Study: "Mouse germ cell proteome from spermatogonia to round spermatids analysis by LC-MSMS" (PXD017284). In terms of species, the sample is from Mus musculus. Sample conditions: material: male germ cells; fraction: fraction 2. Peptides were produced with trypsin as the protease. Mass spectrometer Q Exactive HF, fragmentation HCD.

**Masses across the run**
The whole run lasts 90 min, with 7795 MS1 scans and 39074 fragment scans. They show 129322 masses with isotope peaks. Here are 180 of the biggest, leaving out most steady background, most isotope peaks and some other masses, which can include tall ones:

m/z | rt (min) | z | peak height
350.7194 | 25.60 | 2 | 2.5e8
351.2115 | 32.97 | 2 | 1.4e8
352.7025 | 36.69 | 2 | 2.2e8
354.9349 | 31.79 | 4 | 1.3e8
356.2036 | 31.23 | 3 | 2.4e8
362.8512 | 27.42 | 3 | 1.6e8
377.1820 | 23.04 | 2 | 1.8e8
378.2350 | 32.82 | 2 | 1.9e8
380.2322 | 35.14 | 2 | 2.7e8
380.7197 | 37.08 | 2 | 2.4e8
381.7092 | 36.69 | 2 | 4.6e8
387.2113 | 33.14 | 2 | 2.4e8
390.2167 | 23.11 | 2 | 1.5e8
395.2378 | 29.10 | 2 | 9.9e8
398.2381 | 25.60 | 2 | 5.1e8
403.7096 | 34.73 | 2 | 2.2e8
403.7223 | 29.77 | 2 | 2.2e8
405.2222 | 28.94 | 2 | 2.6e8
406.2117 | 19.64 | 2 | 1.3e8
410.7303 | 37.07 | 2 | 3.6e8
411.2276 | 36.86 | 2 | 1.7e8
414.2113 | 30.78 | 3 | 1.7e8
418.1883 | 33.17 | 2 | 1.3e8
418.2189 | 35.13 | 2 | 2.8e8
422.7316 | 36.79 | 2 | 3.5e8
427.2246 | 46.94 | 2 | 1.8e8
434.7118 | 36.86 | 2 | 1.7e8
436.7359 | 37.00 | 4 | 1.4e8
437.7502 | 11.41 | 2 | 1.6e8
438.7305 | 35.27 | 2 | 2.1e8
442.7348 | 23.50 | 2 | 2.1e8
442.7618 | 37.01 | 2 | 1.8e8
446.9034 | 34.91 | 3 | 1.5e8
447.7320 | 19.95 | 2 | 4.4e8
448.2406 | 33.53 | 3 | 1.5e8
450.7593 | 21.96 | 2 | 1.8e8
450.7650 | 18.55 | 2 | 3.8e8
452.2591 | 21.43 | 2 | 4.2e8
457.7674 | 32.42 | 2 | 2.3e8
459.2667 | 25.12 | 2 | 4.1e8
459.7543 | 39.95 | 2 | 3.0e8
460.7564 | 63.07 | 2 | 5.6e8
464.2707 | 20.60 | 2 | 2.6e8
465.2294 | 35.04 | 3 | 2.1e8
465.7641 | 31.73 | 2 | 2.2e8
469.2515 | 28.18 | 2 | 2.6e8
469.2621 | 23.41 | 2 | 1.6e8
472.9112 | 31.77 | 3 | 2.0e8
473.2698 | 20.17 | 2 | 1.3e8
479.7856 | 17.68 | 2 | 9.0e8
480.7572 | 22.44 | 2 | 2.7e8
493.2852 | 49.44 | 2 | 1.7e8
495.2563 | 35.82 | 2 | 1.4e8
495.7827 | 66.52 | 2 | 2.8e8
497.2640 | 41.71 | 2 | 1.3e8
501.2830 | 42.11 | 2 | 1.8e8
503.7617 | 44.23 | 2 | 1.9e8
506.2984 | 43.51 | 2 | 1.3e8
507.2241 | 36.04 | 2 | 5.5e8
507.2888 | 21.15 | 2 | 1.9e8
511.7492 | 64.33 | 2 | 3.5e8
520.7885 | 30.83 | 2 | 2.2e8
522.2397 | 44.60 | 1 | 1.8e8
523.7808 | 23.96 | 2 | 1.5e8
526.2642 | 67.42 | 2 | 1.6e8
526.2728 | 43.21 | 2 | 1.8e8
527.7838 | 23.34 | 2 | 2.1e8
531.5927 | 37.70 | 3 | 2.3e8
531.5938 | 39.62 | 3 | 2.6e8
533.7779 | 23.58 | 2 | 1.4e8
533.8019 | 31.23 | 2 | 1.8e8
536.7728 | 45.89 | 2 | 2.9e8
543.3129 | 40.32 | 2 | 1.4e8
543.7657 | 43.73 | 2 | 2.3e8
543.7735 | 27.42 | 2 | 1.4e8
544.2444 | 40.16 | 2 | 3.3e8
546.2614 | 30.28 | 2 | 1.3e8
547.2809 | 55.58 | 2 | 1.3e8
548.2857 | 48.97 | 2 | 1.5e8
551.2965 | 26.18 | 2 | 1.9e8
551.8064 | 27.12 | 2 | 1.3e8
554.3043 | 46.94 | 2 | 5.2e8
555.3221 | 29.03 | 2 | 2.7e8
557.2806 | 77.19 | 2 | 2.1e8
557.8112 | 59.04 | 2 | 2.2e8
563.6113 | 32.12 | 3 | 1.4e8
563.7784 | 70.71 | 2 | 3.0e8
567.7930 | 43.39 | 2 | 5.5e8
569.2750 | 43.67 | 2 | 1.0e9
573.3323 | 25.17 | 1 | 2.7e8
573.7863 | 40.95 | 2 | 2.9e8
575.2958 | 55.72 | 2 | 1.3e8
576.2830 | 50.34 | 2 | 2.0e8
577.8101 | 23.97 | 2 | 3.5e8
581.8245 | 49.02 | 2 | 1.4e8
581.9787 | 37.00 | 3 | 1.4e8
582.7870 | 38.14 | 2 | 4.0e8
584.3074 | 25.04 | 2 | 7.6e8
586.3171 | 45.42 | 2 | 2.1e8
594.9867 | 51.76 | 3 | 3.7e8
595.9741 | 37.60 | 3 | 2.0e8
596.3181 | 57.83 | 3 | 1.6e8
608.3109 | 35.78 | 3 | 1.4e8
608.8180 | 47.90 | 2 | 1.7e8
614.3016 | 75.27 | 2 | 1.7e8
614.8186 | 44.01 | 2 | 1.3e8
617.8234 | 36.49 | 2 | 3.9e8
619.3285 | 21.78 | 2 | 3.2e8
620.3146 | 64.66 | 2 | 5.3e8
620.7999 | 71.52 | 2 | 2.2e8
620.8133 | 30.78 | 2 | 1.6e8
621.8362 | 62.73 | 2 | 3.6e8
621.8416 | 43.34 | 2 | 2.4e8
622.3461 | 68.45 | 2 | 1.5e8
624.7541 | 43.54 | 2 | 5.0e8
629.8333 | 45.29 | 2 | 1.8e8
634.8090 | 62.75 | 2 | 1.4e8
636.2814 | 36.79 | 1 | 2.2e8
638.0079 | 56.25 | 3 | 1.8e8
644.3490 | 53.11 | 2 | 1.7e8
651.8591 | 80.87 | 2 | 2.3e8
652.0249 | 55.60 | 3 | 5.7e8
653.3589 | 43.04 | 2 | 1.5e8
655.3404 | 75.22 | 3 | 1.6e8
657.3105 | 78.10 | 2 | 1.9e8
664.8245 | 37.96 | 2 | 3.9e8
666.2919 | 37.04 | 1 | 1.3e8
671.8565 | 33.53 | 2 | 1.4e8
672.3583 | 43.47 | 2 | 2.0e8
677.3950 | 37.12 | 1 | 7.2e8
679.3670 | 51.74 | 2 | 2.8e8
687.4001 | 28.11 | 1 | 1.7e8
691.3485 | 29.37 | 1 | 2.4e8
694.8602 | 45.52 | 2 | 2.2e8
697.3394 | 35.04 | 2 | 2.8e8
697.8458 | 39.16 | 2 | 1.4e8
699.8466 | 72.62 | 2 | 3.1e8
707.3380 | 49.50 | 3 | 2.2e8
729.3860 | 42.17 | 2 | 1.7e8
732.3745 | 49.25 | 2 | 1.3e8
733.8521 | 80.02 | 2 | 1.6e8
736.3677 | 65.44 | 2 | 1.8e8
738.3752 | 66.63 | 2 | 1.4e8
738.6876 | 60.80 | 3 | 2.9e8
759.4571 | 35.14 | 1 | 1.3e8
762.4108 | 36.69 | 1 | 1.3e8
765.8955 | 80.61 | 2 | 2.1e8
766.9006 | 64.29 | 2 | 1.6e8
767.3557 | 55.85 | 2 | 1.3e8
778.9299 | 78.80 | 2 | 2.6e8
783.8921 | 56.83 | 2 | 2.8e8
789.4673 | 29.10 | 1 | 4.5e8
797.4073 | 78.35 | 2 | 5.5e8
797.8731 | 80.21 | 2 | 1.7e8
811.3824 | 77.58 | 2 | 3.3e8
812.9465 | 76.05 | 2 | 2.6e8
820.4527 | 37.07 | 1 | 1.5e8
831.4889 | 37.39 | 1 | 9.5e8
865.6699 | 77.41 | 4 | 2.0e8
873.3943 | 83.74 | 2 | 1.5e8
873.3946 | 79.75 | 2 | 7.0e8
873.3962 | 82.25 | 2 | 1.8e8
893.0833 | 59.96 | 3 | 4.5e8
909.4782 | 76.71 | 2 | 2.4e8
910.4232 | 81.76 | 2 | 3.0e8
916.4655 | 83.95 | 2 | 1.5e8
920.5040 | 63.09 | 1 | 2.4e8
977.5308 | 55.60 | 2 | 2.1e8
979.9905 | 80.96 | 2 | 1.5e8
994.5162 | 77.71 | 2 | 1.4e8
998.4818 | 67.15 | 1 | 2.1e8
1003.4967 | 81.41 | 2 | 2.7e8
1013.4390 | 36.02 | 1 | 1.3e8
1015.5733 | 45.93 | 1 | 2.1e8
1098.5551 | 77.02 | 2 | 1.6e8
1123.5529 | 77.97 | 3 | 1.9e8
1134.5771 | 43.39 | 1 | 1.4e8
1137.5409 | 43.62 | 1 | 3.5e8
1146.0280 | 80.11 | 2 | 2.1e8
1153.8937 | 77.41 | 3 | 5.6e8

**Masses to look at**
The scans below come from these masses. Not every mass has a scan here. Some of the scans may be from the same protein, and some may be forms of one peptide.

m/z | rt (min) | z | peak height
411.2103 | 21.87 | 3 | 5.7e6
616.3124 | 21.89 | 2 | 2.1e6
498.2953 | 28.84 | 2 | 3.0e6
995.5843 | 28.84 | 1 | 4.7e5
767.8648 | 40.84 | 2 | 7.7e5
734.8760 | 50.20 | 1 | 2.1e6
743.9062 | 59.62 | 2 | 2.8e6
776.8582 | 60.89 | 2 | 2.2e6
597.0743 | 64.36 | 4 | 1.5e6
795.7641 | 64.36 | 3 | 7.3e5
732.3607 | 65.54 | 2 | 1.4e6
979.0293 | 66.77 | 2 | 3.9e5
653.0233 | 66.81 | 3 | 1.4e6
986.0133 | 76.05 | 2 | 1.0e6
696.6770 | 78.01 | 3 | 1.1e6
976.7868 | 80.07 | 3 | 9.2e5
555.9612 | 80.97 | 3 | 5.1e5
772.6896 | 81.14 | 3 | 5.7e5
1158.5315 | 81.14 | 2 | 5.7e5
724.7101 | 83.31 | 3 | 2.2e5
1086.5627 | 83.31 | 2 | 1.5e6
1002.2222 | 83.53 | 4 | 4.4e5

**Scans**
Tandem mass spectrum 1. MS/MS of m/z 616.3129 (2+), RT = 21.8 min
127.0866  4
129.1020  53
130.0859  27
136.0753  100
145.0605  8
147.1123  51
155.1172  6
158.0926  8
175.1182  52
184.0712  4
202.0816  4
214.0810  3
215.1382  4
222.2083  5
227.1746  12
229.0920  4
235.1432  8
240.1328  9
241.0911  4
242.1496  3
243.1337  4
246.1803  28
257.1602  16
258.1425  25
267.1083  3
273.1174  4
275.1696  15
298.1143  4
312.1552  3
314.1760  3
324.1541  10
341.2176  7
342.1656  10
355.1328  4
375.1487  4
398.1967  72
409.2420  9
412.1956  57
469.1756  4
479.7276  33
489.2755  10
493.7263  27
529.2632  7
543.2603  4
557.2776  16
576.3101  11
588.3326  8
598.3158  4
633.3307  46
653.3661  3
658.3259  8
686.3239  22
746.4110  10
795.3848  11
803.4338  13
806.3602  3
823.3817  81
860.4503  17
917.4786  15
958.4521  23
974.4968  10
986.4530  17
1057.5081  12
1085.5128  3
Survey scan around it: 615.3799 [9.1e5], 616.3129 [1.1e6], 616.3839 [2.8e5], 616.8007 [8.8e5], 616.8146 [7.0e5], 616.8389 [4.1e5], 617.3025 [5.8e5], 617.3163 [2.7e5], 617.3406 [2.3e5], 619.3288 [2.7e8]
Best hit: VWRDEHYVK 0.99
Protein: Transferrin receptor protein 1 (Tfrc, Q62351)
Marked peaks:
m/z 129.1020: y1-18
m/z 130.0859: y1-17
m/z 136.0753: immonium Y
m/z 147.1123: y1
m/z 246.1803: y2
m/z 267.1083: internal EH
m/z 409.2420: y3
m/z 412.1956: b6^2+
m/z 493.7263: b7^2+
m/z 543.2603: b8^2+
m/z 557.2776: b4
m/z 658.3259: a5
m/z 686.3239: b5
m/z 795.3848: a6
m/z 806.3602: b6-17
m/z 823.3817: b6
m/z 958.4521: a7
m/z 986.4530: b7
m/z 1085.5128: b8

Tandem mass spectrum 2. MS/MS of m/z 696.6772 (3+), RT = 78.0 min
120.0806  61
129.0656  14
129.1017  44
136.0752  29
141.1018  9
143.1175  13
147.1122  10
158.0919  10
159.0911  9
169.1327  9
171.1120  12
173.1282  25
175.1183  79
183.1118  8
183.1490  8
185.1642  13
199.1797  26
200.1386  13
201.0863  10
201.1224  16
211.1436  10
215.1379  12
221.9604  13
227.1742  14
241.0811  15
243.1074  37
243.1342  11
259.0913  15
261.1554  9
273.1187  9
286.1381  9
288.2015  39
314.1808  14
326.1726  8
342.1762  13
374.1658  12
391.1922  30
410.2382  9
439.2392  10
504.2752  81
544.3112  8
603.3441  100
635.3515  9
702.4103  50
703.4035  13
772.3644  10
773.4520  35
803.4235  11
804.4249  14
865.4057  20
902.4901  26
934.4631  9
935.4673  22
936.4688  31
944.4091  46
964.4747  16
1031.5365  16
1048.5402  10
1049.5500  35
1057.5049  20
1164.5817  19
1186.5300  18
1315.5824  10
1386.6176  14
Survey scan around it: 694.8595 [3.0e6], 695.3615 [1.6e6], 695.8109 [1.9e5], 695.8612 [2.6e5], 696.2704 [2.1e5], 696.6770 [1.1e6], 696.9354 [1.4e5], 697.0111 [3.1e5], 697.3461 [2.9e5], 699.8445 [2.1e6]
Best hit: KYFEGFGDIEEAVVITDR 0.99
Protein: RNA-binding protein 38 (Rbm38, Q62176)
Marked peaks:
m/z 120.0806: immonium F
m/z 136.0752: immonium Y
m/z 143.1175: internal AV-28
m/z 158.0919: y1-17
m/z 171.1120: internal AV
m/z 175.1183: y1
m/z 201.0863: internal EA
m/z 215.1379: internal IT
m/z 241.0811: internal EE-18
m/z 243.1342: internal IE
m/z 259.0913: internal EE
m/z 273.1187: y2-17
m/z 286.1381: internal GDI
m/z 374.1658: y3-17
m/z 391.1922: y3
m/z 504.2752: y4
m/z 603.3441: y5
m/z 702.4103: y6
m/z 772.3644: b6
m/z 773.4520: y7
m/z 902.4901: y8
m/z 944.4091: b8
m/z 1031.5365: y9
m/z 1057.5049: b9
m/z 1186.5300: b10
m/z 1315.5824: b11
m/z 1386.6176: b12
Likely also present: LLSLVDDEAFIR [z=2] - b2 227.1742, y2 288.2015, y5 635.3515, y7 865.4057, y8 964.4747, y10 1164.5817

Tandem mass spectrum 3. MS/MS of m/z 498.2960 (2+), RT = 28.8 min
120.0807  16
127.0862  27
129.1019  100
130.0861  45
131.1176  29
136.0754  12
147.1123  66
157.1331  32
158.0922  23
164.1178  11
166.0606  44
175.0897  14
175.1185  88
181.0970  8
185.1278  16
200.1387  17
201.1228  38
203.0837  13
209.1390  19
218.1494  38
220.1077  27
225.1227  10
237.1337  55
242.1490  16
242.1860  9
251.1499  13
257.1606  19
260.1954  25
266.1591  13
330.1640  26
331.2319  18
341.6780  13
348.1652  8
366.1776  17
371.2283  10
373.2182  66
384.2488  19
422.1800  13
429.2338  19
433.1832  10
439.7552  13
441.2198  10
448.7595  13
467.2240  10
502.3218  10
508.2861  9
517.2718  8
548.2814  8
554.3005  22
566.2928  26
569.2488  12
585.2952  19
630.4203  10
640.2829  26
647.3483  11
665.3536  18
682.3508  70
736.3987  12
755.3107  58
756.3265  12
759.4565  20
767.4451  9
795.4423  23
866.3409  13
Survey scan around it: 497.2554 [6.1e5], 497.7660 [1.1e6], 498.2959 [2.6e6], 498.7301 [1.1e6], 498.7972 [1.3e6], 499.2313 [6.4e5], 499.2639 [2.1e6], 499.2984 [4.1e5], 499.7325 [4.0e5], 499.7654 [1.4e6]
Best hit: VHTDLVIAK 0.99
Protein: AT-rich interactive domain-containing protein 4B (Arid4b, A2CG63)
Marked peaks:
m/z 129.1019: y1-18
m/z 130.0861: y1-17
m/z 147.1123: y1
m/z 200.1387: y2-18
m/z 201.1228: y2-17
m/z 209.1390: a2
m/z 218.1494: y2
m/z 237.1337: b2
m/z 330.1640: internal TDL
m/z 331.2319: y3
m/z 371.2283: y7-18^2+
m/z 429.2338: internal TDLV
m/z 439.7552: y8-18^2+
m/z 448.7595: y8^2+
m/z 467.2240: internal HTDL
m/z 548.2814: b5-18
m/z 566.2928: b5
m/z 647.3483: b6-18
m/z 665.3536: b6
m/z 759.4565: y7

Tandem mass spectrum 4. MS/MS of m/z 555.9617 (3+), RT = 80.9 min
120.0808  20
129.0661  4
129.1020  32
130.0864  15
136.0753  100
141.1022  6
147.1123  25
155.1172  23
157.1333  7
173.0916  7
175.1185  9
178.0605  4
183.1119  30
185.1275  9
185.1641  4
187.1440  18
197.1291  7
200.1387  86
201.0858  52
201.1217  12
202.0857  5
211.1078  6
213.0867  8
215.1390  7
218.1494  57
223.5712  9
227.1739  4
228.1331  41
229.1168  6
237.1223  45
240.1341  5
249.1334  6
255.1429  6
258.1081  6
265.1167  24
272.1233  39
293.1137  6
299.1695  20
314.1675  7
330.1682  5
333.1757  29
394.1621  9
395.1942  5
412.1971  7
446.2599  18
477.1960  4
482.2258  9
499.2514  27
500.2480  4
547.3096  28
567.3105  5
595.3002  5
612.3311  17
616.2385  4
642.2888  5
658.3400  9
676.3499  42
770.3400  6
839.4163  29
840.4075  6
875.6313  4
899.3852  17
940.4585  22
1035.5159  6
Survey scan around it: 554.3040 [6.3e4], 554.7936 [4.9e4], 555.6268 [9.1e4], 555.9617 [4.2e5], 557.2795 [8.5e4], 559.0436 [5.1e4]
Best hit: no reliable match

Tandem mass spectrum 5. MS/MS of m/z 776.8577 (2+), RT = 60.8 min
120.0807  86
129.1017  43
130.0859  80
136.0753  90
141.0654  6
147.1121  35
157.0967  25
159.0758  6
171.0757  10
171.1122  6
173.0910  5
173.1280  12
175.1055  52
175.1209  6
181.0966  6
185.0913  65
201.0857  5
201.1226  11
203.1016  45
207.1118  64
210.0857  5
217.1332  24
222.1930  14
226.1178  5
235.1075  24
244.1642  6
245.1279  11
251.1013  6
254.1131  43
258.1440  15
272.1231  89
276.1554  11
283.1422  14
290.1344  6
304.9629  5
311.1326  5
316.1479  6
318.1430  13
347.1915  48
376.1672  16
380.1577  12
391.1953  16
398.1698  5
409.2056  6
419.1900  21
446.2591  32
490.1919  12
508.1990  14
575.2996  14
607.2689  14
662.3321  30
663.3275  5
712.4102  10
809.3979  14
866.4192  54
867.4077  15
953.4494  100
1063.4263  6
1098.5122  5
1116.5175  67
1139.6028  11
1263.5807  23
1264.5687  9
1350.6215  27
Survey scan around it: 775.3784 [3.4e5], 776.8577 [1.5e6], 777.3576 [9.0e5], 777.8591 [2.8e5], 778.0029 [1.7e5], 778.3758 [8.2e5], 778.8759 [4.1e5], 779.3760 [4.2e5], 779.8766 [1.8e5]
Best hit: TTSFYSGFSEVAEK 0.99
Protein: AT-rich interactive domain-containing protein 4B (Arid4b, A2CG63)
Marked peaks:
m/z 120.0807: immonium F
m/z 129.1017: y1-18
m/z 130.0859: y1-17
m/z 136.0753: immonium Y
m/z 147.1121: y1
m/z 171.1122: internal VA
m/z 173.0910: internal AE-28
m/z 175.1055: a2
m/z 185.0913: b2-18
m/z 201.0857: internal AE
m/z 203.1016: b2
m/z 207.1118: internal SF-28
m/z 235.1075: internal SF
m/z 251.1013: internal YS
m/z 258.1440: y2-18
m/z 272.1231: b3-18
m/z 276.1554: y2
m/z 290.1344: b3
m/z 316.1479: internal SEV
m/z 347.1915: y3
m/z 380.1577: internal SFY-18
m/z 398.1698: internal SFY
m/z 419.1900: b4-18
m/z 446.2591: y4
m/z 575.2996: y5
m/z 662.3321: y6
m/z 809.3979: y7
m/z 866.4192: y8
m/z 953.4494: y9
m/z 1098.5122: y10-18
m/z 1116.5175: y10
m/z 1263.5807: y11
m/z 1350.6215: y12

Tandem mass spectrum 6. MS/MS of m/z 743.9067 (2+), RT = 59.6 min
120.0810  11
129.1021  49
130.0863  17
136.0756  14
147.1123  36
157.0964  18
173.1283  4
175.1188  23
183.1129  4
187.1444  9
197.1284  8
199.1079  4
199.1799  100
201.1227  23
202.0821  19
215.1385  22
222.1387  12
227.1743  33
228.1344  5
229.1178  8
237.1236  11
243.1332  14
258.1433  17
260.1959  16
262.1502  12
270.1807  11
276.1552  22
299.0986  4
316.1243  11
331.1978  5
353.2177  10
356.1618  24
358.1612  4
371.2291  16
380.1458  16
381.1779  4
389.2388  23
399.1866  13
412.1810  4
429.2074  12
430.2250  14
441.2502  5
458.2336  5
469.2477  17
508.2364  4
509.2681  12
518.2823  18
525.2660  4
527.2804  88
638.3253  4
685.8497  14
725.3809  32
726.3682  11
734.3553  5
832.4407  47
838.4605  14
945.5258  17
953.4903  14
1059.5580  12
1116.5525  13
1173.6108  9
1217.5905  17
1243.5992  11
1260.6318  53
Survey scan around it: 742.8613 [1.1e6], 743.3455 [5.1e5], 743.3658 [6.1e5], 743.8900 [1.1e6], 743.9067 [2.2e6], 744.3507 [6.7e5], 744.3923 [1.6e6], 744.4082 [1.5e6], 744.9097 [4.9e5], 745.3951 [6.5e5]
Best hit: IISNNLSNIEELK 0.99
Protein: Pyruvate dehydrogenase E1 component subunit alpha, testis-specific form, mitochondrial (Pdha2, P35487)
Marked peaks:
m/z 129.1021: y1-18
m/z 130.0863: y1-17
m/z 147.1123: y1
m/z 173.1283: internal IS-28
m/z 183.1129: internal IS-18
m/z 199.1799: a2
m/z 201.1227: internal IS
m/z 202.0821: internal SN
m/z 215.1385: internal IE-28
m/z 227.1743: b2
m/z 228.1344: internal NL
m/z 243.1332: internal IE
m/z 260.1959: y2
m/z 316.1243: internal SNN
m/z 371.2291: y3-18
m/z 389.2388: y3
m/z 429.2074: internal ISNN
m/z 518.2823: y4
m/z 525.2660: b5-17
m/z 725.3809: b7-17
m/z 832.4407: y7
m/z 945.5258: y8
m/z 1059.5580: y9
m/z 1173.6108: y10
m/z 1243.5992: y11-17
m/z 1260.6318: y11

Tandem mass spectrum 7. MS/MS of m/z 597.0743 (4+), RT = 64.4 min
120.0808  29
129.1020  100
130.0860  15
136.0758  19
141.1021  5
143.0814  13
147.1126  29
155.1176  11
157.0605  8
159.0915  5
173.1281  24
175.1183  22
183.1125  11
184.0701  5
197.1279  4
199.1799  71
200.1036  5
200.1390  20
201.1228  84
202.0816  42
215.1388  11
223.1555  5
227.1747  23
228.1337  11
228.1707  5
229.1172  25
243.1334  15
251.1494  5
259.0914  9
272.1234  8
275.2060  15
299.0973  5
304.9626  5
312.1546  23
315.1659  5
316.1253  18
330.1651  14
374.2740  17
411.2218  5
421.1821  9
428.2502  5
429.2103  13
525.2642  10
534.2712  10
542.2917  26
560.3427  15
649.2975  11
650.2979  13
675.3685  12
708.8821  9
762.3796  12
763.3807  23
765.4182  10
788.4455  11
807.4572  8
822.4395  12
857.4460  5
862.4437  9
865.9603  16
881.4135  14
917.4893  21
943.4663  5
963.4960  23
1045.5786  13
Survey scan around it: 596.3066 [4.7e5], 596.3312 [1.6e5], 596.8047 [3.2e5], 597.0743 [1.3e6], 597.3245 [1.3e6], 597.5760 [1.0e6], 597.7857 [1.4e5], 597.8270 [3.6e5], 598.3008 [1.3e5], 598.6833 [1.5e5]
Best hit: IISNNLSNIEELKEIDADVKK 0.99
Protein: Pyruvate dehydrogenase E1 component subunit alpha, testis-specific form, mitochondrial (Pdha2, P35487)
Marked peaks:
m/z 129.1020: y1-18
m/z 130.0860: y1-17
m/z 147.1126: y1
m/z 199.1799: a2
m/z 227.1747: b2
m/z 275.2060: y2
m/z 315.1659: internal ISN
m/z 316.1253: internal SNN
m/z 374.2740: y3
m/z 411.2218: b4-17
m/z 428.2502: b4
m/z 429.2103: internal ISNN
m/z 525.2642: b5-17
m/z 542.2917: b5
m/z 560.3427: y5
m/z 675.3685: y6
m/z 708.8821: y12^2+
m/z 765.4182: y13^2+
m/z 788.4455: y7
m/z 822.4395: y14^2+
m/z 857.4460: y15-17^2+
m/z 865.9603: y15^2+
m/z 917.4893: y8
m/z 1045.5786: y9
Likely also present: DITVLDLGC[Carbamidomethyl]GK [z=2] - b2 229.1172, b3 330.1651, y4 421.1821, y5 534.2712, y6 649.2975, y7 762.3796

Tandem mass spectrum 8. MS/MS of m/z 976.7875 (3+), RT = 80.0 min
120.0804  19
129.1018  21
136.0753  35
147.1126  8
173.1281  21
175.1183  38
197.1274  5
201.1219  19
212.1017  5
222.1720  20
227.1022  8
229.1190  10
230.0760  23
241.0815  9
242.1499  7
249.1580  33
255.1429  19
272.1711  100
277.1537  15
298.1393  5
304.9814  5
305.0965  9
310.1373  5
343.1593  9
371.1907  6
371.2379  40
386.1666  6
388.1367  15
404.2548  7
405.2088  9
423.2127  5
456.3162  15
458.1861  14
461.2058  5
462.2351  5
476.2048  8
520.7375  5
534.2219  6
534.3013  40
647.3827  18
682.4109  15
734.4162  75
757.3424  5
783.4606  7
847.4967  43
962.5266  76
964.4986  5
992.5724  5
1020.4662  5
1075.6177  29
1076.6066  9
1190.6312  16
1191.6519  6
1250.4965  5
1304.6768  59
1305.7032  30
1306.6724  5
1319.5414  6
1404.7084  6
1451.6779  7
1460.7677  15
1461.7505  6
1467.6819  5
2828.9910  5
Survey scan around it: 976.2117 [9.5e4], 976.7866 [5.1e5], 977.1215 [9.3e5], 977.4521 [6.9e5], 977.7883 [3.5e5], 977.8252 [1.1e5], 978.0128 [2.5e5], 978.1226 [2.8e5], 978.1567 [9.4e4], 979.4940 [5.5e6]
Best hit: YIQGTGGDEVDDSMGVNDIDISLYVPR 0.99
Protein: Zinc finger CCCH domain-containing protein 15 (Zc3h15, Q3TIV5)
Marked peaks:
m/z 136.0753: immonium Y
m/z 173.1281: internal IS-28
m/z 175.1183: y1
m/z 197.1274: internal VP
m/z 201.1219: internal IS
m/z 229.1190: internal EV
m/z 230.0760: internal ND
m/z 242.1499: internal IQ
m/z 249.1580: a2
m/z 255.1429: y2-17
m/z 272.1711: y2
m/z 277.1537: b2
m/z 343.1593: internal NDI
m/z 371.2379: y3
m/z 386.1666: internal GVND
m/z 405.2088: b3
m/z 458.1861: internal NDID
m/z 462.2351: b4
m/z 534.3013: y4
m/z 647.3827: y5
m/z 734.4162: y6
m/z 847.4967: y7
m/z 962.5266: y8
m/z 1020.4662: b10
m/z 1075.6177: y9
m/z 1190.6312: y10
m/z 1250.4965: b12
m/z 1304.6768: y11
m/z 1319.5414: b13-18
m/z 1460.7677: y13

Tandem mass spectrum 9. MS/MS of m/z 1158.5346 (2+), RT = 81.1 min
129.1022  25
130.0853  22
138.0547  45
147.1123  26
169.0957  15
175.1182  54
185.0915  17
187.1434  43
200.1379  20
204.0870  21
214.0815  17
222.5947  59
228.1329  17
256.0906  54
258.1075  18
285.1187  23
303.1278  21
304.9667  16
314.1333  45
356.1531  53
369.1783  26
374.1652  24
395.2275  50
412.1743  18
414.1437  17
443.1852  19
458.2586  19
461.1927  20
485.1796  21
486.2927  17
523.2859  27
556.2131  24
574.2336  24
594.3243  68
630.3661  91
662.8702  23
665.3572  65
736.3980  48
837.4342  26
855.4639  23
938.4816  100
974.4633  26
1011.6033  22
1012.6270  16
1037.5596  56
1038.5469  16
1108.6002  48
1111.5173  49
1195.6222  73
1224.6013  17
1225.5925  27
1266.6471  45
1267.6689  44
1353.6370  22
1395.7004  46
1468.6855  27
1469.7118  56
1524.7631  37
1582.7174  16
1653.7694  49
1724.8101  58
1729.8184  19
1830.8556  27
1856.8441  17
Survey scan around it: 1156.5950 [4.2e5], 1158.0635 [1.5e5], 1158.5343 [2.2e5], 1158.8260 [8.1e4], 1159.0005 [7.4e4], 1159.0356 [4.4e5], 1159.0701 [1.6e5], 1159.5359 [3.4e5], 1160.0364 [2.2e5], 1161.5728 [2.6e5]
Best hit: SGSAASMAEEEASAVTTAAAQFTK 0.99
Protein: Chromodomain-helicase-DNA-binding protein 8 (Chd8, Q09XV5)
Marked peaks:
m/z 129.1022: y1-18
m/z 130.0853: y1-17
m/z 147.1123: y1
m/z 214.0815: b3-18
m/z 285.1187: b4-18
m/z 303.1278: b4
m/z 356.1531: b5-18
m/z 374.1652: b5
m/z 395.2275: y3
m/z 443.1852: b6-18
m/z 461.1927: b6
m/z 523.2859: y4
m/z 574.2336: b7-18
m/z 594.3243: y5
m/z 665.3572: y6
m/z 736.3980: y7
m/z 837.4342: y8
m/z 938.4816: y9
m/z 1037.5596: y10
m/z 1108.6002: y11
m/z 1195.6222: y12
m/z 1266.6471: y13
m/z 1395.7004: y14
m/z 1524.7631: y15
m/z 1653.7694: y16
m/z 1724.8101: y17

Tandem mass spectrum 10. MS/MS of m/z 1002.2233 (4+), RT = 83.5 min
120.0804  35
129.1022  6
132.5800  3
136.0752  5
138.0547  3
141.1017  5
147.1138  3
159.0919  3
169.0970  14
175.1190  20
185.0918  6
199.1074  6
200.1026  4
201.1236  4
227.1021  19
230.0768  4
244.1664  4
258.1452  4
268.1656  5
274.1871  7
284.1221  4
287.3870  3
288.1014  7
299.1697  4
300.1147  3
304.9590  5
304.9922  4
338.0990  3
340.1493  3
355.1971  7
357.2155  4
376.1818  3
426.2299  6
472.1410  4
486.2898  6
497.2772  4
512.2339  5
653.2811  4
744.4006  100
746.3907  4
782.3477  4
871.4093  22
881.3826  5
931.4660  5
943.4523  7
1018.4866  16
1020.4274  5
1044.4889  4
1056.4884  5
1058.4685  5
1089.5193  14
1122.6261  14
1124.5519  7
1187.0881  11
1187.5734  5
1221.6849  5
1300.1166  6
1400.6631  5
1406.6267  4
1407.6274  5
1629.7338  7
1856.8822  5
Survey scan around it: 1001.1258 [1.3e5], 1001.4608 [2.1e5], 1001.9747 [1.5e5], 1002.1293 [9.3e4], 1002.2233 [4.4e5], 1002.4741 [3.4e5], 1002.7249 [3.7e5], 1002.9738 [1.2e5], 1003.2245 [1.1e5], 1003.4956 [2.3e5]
Best hit: KEVEDAAQFATTDPEPAVEDIANYLYHQDPPFEVR with an M+1 precursor 0.90
Protein: Pyruvate dehydrogenase E1 component subunit alpha, testis-specific form, mitochondrial (Pdha2, P35487)
Marked peaks:
m/z 120.0804: immonium F
m/z 136.0752: immonium Y
m/z 141.1017: internal PA-28
m/z 169.0970: internal PA
m/z 175.1190: y1
m/z 199.1074: internal PE-28
m/z 200.1026: internal AQ
m/z 227.1021: internal PE
m/z 258.1452: b2
m/z 268.1656: internal PAV
m/z 274.1871: y2
m/z 299.1697: internal IAN
m/z 357.2155: b3
m/z 512.2339: internal PAVED
m/z 744.4006: y6
m/z 871.4093: b8
m/z 931.4660: y15^2+
m/z 1018.4866: b9
m/z 1044.4889: y17-18^2+
m/z 1089.5193: b10
m/z 1124.5519: y9
m/z 1187.0881: y20^2+
m/z 1300.1166: y22^2+
m/z 1406.6267: b13
m/z 1407.6274: b13 iso1

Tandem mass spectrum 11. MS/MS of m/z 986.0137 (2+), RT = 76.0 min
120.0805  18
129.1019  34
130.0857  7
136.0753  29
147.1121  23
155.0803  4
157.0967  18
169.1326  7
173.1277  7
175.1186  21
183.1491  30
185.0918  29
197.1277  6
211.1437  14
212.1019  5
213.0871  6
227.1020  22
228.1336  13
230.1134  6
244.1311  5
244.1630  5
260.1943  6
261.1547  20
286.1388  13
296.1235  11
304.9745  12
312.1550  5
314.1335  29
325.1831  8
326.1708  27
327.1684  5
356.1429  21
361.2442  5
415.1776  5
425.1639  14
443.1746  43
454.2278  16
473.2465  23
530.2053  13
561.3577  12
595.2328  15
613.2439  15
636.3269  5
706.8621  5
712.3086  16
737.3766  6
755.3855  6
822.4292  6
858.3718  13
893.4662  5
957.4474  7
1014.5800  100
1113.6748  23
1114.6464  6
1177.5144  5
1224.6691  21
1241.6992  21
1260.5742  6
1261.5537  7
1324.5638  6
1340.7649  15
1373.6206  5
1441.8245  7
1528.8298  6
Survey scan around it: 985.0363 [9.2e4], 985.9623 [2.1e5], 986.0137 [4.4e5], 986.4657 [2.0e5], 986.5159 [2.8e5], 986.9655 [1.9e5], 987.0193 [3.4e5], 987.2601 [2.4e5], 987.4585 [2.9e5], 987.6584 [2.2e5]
Best hit: SPEESTVQVPNLESLTLK 0.99
Protein: Chromodomain-helicase-DNA-binding protein 8 (Chd8, Q09XV5)
Marked peaks:
m/z 129.1019: y1-18
m/z 130.0857: y1-17
m/z 147.1121: y1
m/z 157.0967: a2
m/z 169.1326: internal VP-28
m/z 185.0918: b2
m/z 197.1277: internal VP
m/z 212.1019: internal PN
m/z 227.1020: internal PE
m/z 228.1336: internal VQ
m/z 260.1943: y2
m/z 286.1388: a3
m/z 296.1235: b3-18
m/z 314.1335: b3
m/z 325.1831: internal QVP
m/z 356.1429: internal PEE
m/z 361.2442: y3
m/z 415.1776: a4
m/z 425.1639: b4-18
m/z 443.1746: b4
m/z 454.2278: internal PNLE
m/z 530.2053: b5
m/z 561.3577: y5
m/z 613.2439: b6-18
m/z 712.3086: b7-18
m/z 858.3718: b8
m/z 957.4474: b9
m/z 1014.5800: y9
m/z 1224.6691: y11-17
m/z 1241.6992: y11
m/z 1340.7649: y12
m/z 1441.8245: y13
m/z 1528.8298: y14

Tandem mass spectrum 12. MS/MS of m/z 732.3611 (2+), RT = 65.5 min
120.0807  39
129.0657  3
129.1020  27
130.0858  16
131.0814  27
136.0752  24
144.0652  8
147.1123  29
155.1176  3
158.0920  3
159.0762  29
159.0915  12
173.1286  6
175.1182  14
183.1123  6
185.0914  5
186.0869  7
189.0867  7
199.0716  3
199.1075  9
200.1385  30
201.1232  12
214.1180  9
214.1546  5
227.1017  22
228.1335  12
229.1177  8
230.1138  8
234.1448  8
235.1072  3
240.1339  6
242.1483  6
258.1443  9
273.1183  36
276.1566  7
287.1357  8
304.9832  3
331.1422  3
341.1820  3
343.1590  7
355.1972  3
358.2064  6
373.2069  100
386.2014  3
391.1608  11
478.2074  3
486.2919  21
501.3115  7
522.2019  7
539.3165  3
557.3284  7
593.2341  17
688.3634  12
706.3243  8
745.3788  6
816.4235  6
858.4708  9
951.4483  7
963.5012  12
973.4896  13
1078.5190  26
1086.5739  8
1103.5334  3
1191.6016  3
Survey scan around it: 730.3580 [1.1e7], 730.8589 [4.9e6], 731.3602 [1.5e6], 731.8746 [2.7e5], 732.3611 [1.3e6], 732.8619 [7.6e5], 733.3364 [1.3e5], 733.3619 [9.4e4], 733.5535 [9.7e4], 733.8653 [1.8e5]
Best hit: SANIDFQMALPEK 0.99
Protein: AT-rich interactive domain-containing protein 4B (Arid4b, A2CG63)
Marked peaks:
m/z 120.0807: immonium F
m/z 129.1020: y1-18
m/z 130.0858: y1-17
m/z 131.0814: a2
m/z 147.1123: y1
m/z 158.0920: internal AN-28
m/z 159.0762: b2
m/z 186.0869: internal AN
m/z 199.1075: internal PE-28
m/z 200.1385: internal NI-28
m/z 201.1232: internal ID-28
m/z 227.1017: internal PE
m/z 228.1335: internal NI
m/z 229.1177: internal ID
m/z 258.1443: y2-18
m/z 273.1183: b3
m/z 276.1566: y2
m/z 331.1422: internal QMA
m/z 343.1590: internal NID
m/z 355.1972: y3-18
m/z 358.2064: a4
m/z 373.2069: y3
m/z 386.2014: b4
m/z 391.1608: internal DFQ
m/z 478.2074: internal FQMA
m/z 486.2919: y4
m/z 522.2019: internal DFQM
m/z 539.3165: y5-18
m/z 557.3284: y5
m/z 688.3634: y6
m/z 816.4235: y7
m/z 963.5012: y8
m/z 1078.5190: y9
m/z 1191.6016: y10

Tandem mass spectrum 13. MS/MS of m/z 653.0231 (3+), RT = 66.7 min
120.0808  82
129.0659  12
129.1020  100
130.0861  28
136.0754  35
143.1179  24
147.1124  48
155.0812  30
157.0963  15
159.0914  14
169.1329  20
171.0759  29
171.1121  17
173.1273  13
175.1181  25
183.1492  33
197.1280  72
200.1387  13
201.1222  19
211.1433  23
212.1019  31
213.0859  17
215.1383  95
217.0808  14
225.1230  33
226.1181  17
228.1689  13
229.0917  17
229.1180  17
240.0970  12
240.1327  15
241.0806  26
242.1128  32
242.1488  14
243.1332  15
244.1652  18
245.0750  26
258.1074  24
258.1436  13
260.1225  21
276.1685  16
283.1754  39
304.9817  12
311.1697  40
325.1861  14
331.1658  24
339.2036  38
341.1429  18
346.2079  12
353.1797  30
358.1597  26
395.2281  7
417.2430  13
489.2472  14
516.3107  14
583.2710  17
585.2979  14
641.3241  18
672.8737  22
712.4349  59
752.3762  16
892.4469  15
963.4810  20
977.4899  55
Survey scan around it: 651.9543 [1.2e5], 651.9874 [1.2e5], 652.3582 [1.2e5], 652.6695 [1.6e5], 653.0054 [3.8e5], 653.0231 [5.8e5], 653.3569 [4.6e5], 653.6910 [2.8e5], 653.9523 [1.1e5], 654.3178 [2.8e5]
Best hit: ELQELN[Deamidated]ELFKPVVAAQK 0.85
Protein: Zinc finger CCCH domain-containing protein 15 (Zc3h15, Q3TIV5)
Marked peaks:
m/z 120.0808: immonium F
m/z 129.1020: y1-18
m/z 130.0861: y1-17
m/z 147.1124: y1
m/z 215.1383: a2
m/z 225.1230: b2-18
m/z 242.1488: internal VAA
m/z 243.1332: b2
m/z 258.1436: y2-17
m/z 346.2079: y3
m/z 353.1797: b3-18
m/z 358.1597: internal ELN[Deamidated]
m/z 417.2430: y4
m/z 516.3107: y5
m/z 672.8737: y12^2+
m/z 712.4349: y7

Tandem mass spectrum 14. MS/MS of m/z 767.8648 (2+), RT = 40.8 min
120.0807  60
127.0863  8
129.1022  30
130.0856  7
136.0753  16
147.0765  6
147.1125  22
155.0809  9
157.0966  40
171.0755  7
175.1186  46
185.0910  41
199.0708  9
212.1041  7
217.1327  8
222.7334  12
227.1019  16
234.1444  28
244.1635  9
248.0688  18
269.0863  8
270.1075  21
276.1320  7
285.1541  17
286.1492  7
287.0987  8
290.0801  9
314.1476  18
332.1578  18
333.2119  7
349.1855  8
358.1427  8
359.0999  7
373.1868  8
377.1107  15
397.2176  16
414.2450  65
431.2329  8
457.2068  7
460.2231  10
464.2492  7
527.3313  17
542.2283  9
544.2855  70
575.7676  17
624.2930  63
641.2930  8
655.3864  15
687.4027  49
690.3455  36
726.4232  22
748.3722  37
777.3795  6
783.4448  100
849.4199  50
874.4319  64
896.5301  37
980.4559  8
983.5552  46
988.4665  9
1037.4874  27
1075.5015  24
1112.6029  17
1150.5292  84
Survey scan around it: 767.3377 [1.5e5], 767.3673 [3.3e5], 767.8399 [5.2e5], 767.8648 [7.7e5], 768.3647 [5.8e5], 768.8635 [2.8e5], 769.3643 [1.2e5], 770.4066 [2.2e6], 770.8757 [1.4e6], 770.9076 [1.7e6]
Best hit: SPFQSNPSPEMVSK 0.90
Protein: AT-rich interactive domain-containing protein 4B (Arid4b, A2CG63)
Marked peaks:
m/z 120.0807: immonium F
m/z 129.1022: y1-18
m/z 130.0856: y1-17
m/z 147.1125: y1
m/z 157.0966: a2
m/z 185.0910: b2
m/z 234.1444: y2
m/z 314.1476: b3-18
m/z 332.1578: b3
m/z 333.2119: y3
m/z 358.1427: internal PEM
m/z 373.1868: internal PFQ
m/z 457.2068: internal PEMV
m/z 460.2231: b4
m/z 464.2492: y4
m/z 542.2283: internal PSPEM
m/z 641.2930: internal PSPEMV
m/z 690.3455: y6
m/z 777.3795: y7
m/z 874.4319: y8
m/z 988.4665: y9
m/z 1075.5015: y10

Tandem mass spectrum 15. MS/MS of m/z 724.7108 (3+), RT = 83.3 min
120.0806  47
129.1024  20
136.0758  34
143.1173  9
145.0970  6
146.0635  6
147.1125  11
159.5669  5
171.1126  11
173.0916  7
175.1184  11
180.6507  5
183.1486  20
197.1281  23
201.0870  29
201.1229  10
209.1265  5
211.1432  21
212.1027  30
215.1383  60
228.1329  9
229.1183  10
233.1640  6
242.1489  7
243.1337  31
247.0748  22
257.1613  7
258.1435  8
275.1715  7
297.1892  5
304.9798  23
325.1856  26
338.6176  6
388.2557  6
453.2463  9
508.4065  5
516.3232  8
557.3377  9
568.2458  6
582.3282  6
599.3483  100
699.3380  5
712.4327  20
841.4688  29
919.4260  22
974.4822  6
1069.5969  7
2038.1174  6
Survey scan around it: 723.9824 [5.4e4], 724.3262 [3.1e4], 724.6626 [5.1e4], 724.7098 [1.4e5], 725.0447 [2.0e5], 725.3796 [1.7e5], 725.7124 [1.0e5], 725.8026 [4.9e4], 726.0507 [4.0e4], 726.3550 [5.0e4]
Best hit: EIMDPLYGIAEVEIPNIQK 0.99
Protein: Rho GTPase-activating protein 17 (Arhgap17, Q3UIA2)
Marked peaks:
m/z 129.1024: y1-18
m/z 136.0758: immonium Y
m/z 143.1173: internal GI-28
m/z 147.1125: y1
m/z 171.1126: internal GI
m/z 173.0916: internal AE-28
m/z 183.1486: internal PL-28
m/z 201.0870: internal AE
m/z 201.1229: internal EV-28
m/z 211.1432: internal PL
m/z 212.1027: internal PN
m/z 215.1383: a2
m/z 228.1329: internal NI
m/z 229.1183: internal EV
m/z 242.1489: internal IQ
m/z 243.1337: b2
m/z 247.0748: internal MD
m/z 257.1613: y2-18
m/z 258.1435: y2-17
m/z 275.1715: y2
m/z 325.1856: internal IPN
m/z 388.2557: y3
m/z 453.2463: internal PNIQ
m/z 568.2458: b5-18
m/z 582.3282: y5-17
m/z 599.3483: y5
m/z 699.3380: b6
m/z 712.4327: y6
m/z 841.4688: y7
m/z 919.4260: b8
m/z 1069.5969: y9

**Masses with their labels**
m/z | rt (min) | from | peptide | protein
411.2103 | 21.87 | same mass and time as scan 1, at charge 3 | VWRDEHYVK | Tfrc
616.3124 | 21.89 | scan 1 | VWRDEHYVK | Tfrc
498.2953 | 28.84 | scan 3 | VHTDLVIAK | Arid4b
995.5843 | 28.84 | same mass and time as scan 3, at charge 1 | VHTDLVIAK | Arid4b
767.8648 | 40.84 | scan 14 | SPFQSNPSPEMVSK | Arid4b
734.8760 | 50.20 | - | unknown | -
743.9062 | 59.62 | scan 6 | IISNNLSNIEELK | Pdha2
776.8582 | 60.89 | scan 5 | TTSFYSGFSEVAEK | Arid4b
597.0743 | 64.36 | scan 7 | IISNNLSNIEELKEIDADVKK | Pdha2
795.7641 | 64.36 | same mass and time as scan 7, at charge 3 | IISNNLSNIEELKEIDADVKK | Pdha2
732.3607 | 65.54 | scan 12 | SANIDFQMALPEK | Arid4b
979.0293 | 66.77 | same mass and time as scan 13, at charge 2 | ELQELN[Deamidated]ELFKPVVAAQK | Zc3h15
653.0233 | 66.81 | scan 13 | ELQELN[Deamidated]ELFKPVVAAQK | Zc3h15
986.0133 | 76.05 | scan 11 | SPEESTVQVPNLESLTLK | Chd8
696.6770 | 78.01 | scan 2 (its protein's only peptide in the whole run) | KYFEGFGDIEEAVVITDR | Rbm38 (rests on one peptide)
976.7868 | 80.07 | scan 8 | YIQGTGGDEVDDSMGVNDIDISLYVPR | Zc3h15
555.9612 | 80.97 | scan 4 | unknown | -
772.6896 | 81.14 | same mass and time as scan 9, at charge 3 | SGSAASMAEEEASAVTTAAAQFTK | Chd8
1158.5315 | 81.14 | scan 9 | SGSAASMAEEEASAVTTAAAQFTK | Chd8
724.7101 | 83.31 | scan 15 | EIMDPLYGIAEVEIPNIQK | Arhgap17
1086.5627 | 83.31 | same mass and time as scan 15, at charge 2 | EIMDPLYGIAEVEIPNIQK | Arhgap17
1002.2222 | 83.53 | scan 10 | KEVEDAAQFATTDPEPAVEDIANYLYHQDPPFEVR with an M+1 precursor | Pdha2

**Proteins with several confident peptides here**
- Scans 3, 5, 12 and 14: 4 peptides of AT-rich interactive domain-containing protein 4B (Arid4b, A2CG63). These scans cover residues 399-411, 668-681, 765-773 and 893-906 of its 1314 residues.
- Scans 6, 7 and 10: 3 peptides of Pyruvate dehydrogenase E1 component subunit alpha, testis-specific form, mitochondrial (Pdha2, P35487). These scans cover residues 325-379 of its 391 residues.
- Scans 8 and 13: 2 peptides of Zinc finger CCCH domain-containing protein 15 (Zc3h15, Q3TIV5). These scans cover residues 77-93 and 314-340 of its 426 residues.
- Scans 9 and 11: 2 peptides of Chromodomain-helicase-DNA-binding protein 8 (Chd8, Q09XV5). These scans cover residues 2010-2027 and 2220-2243 of its 2582 residues.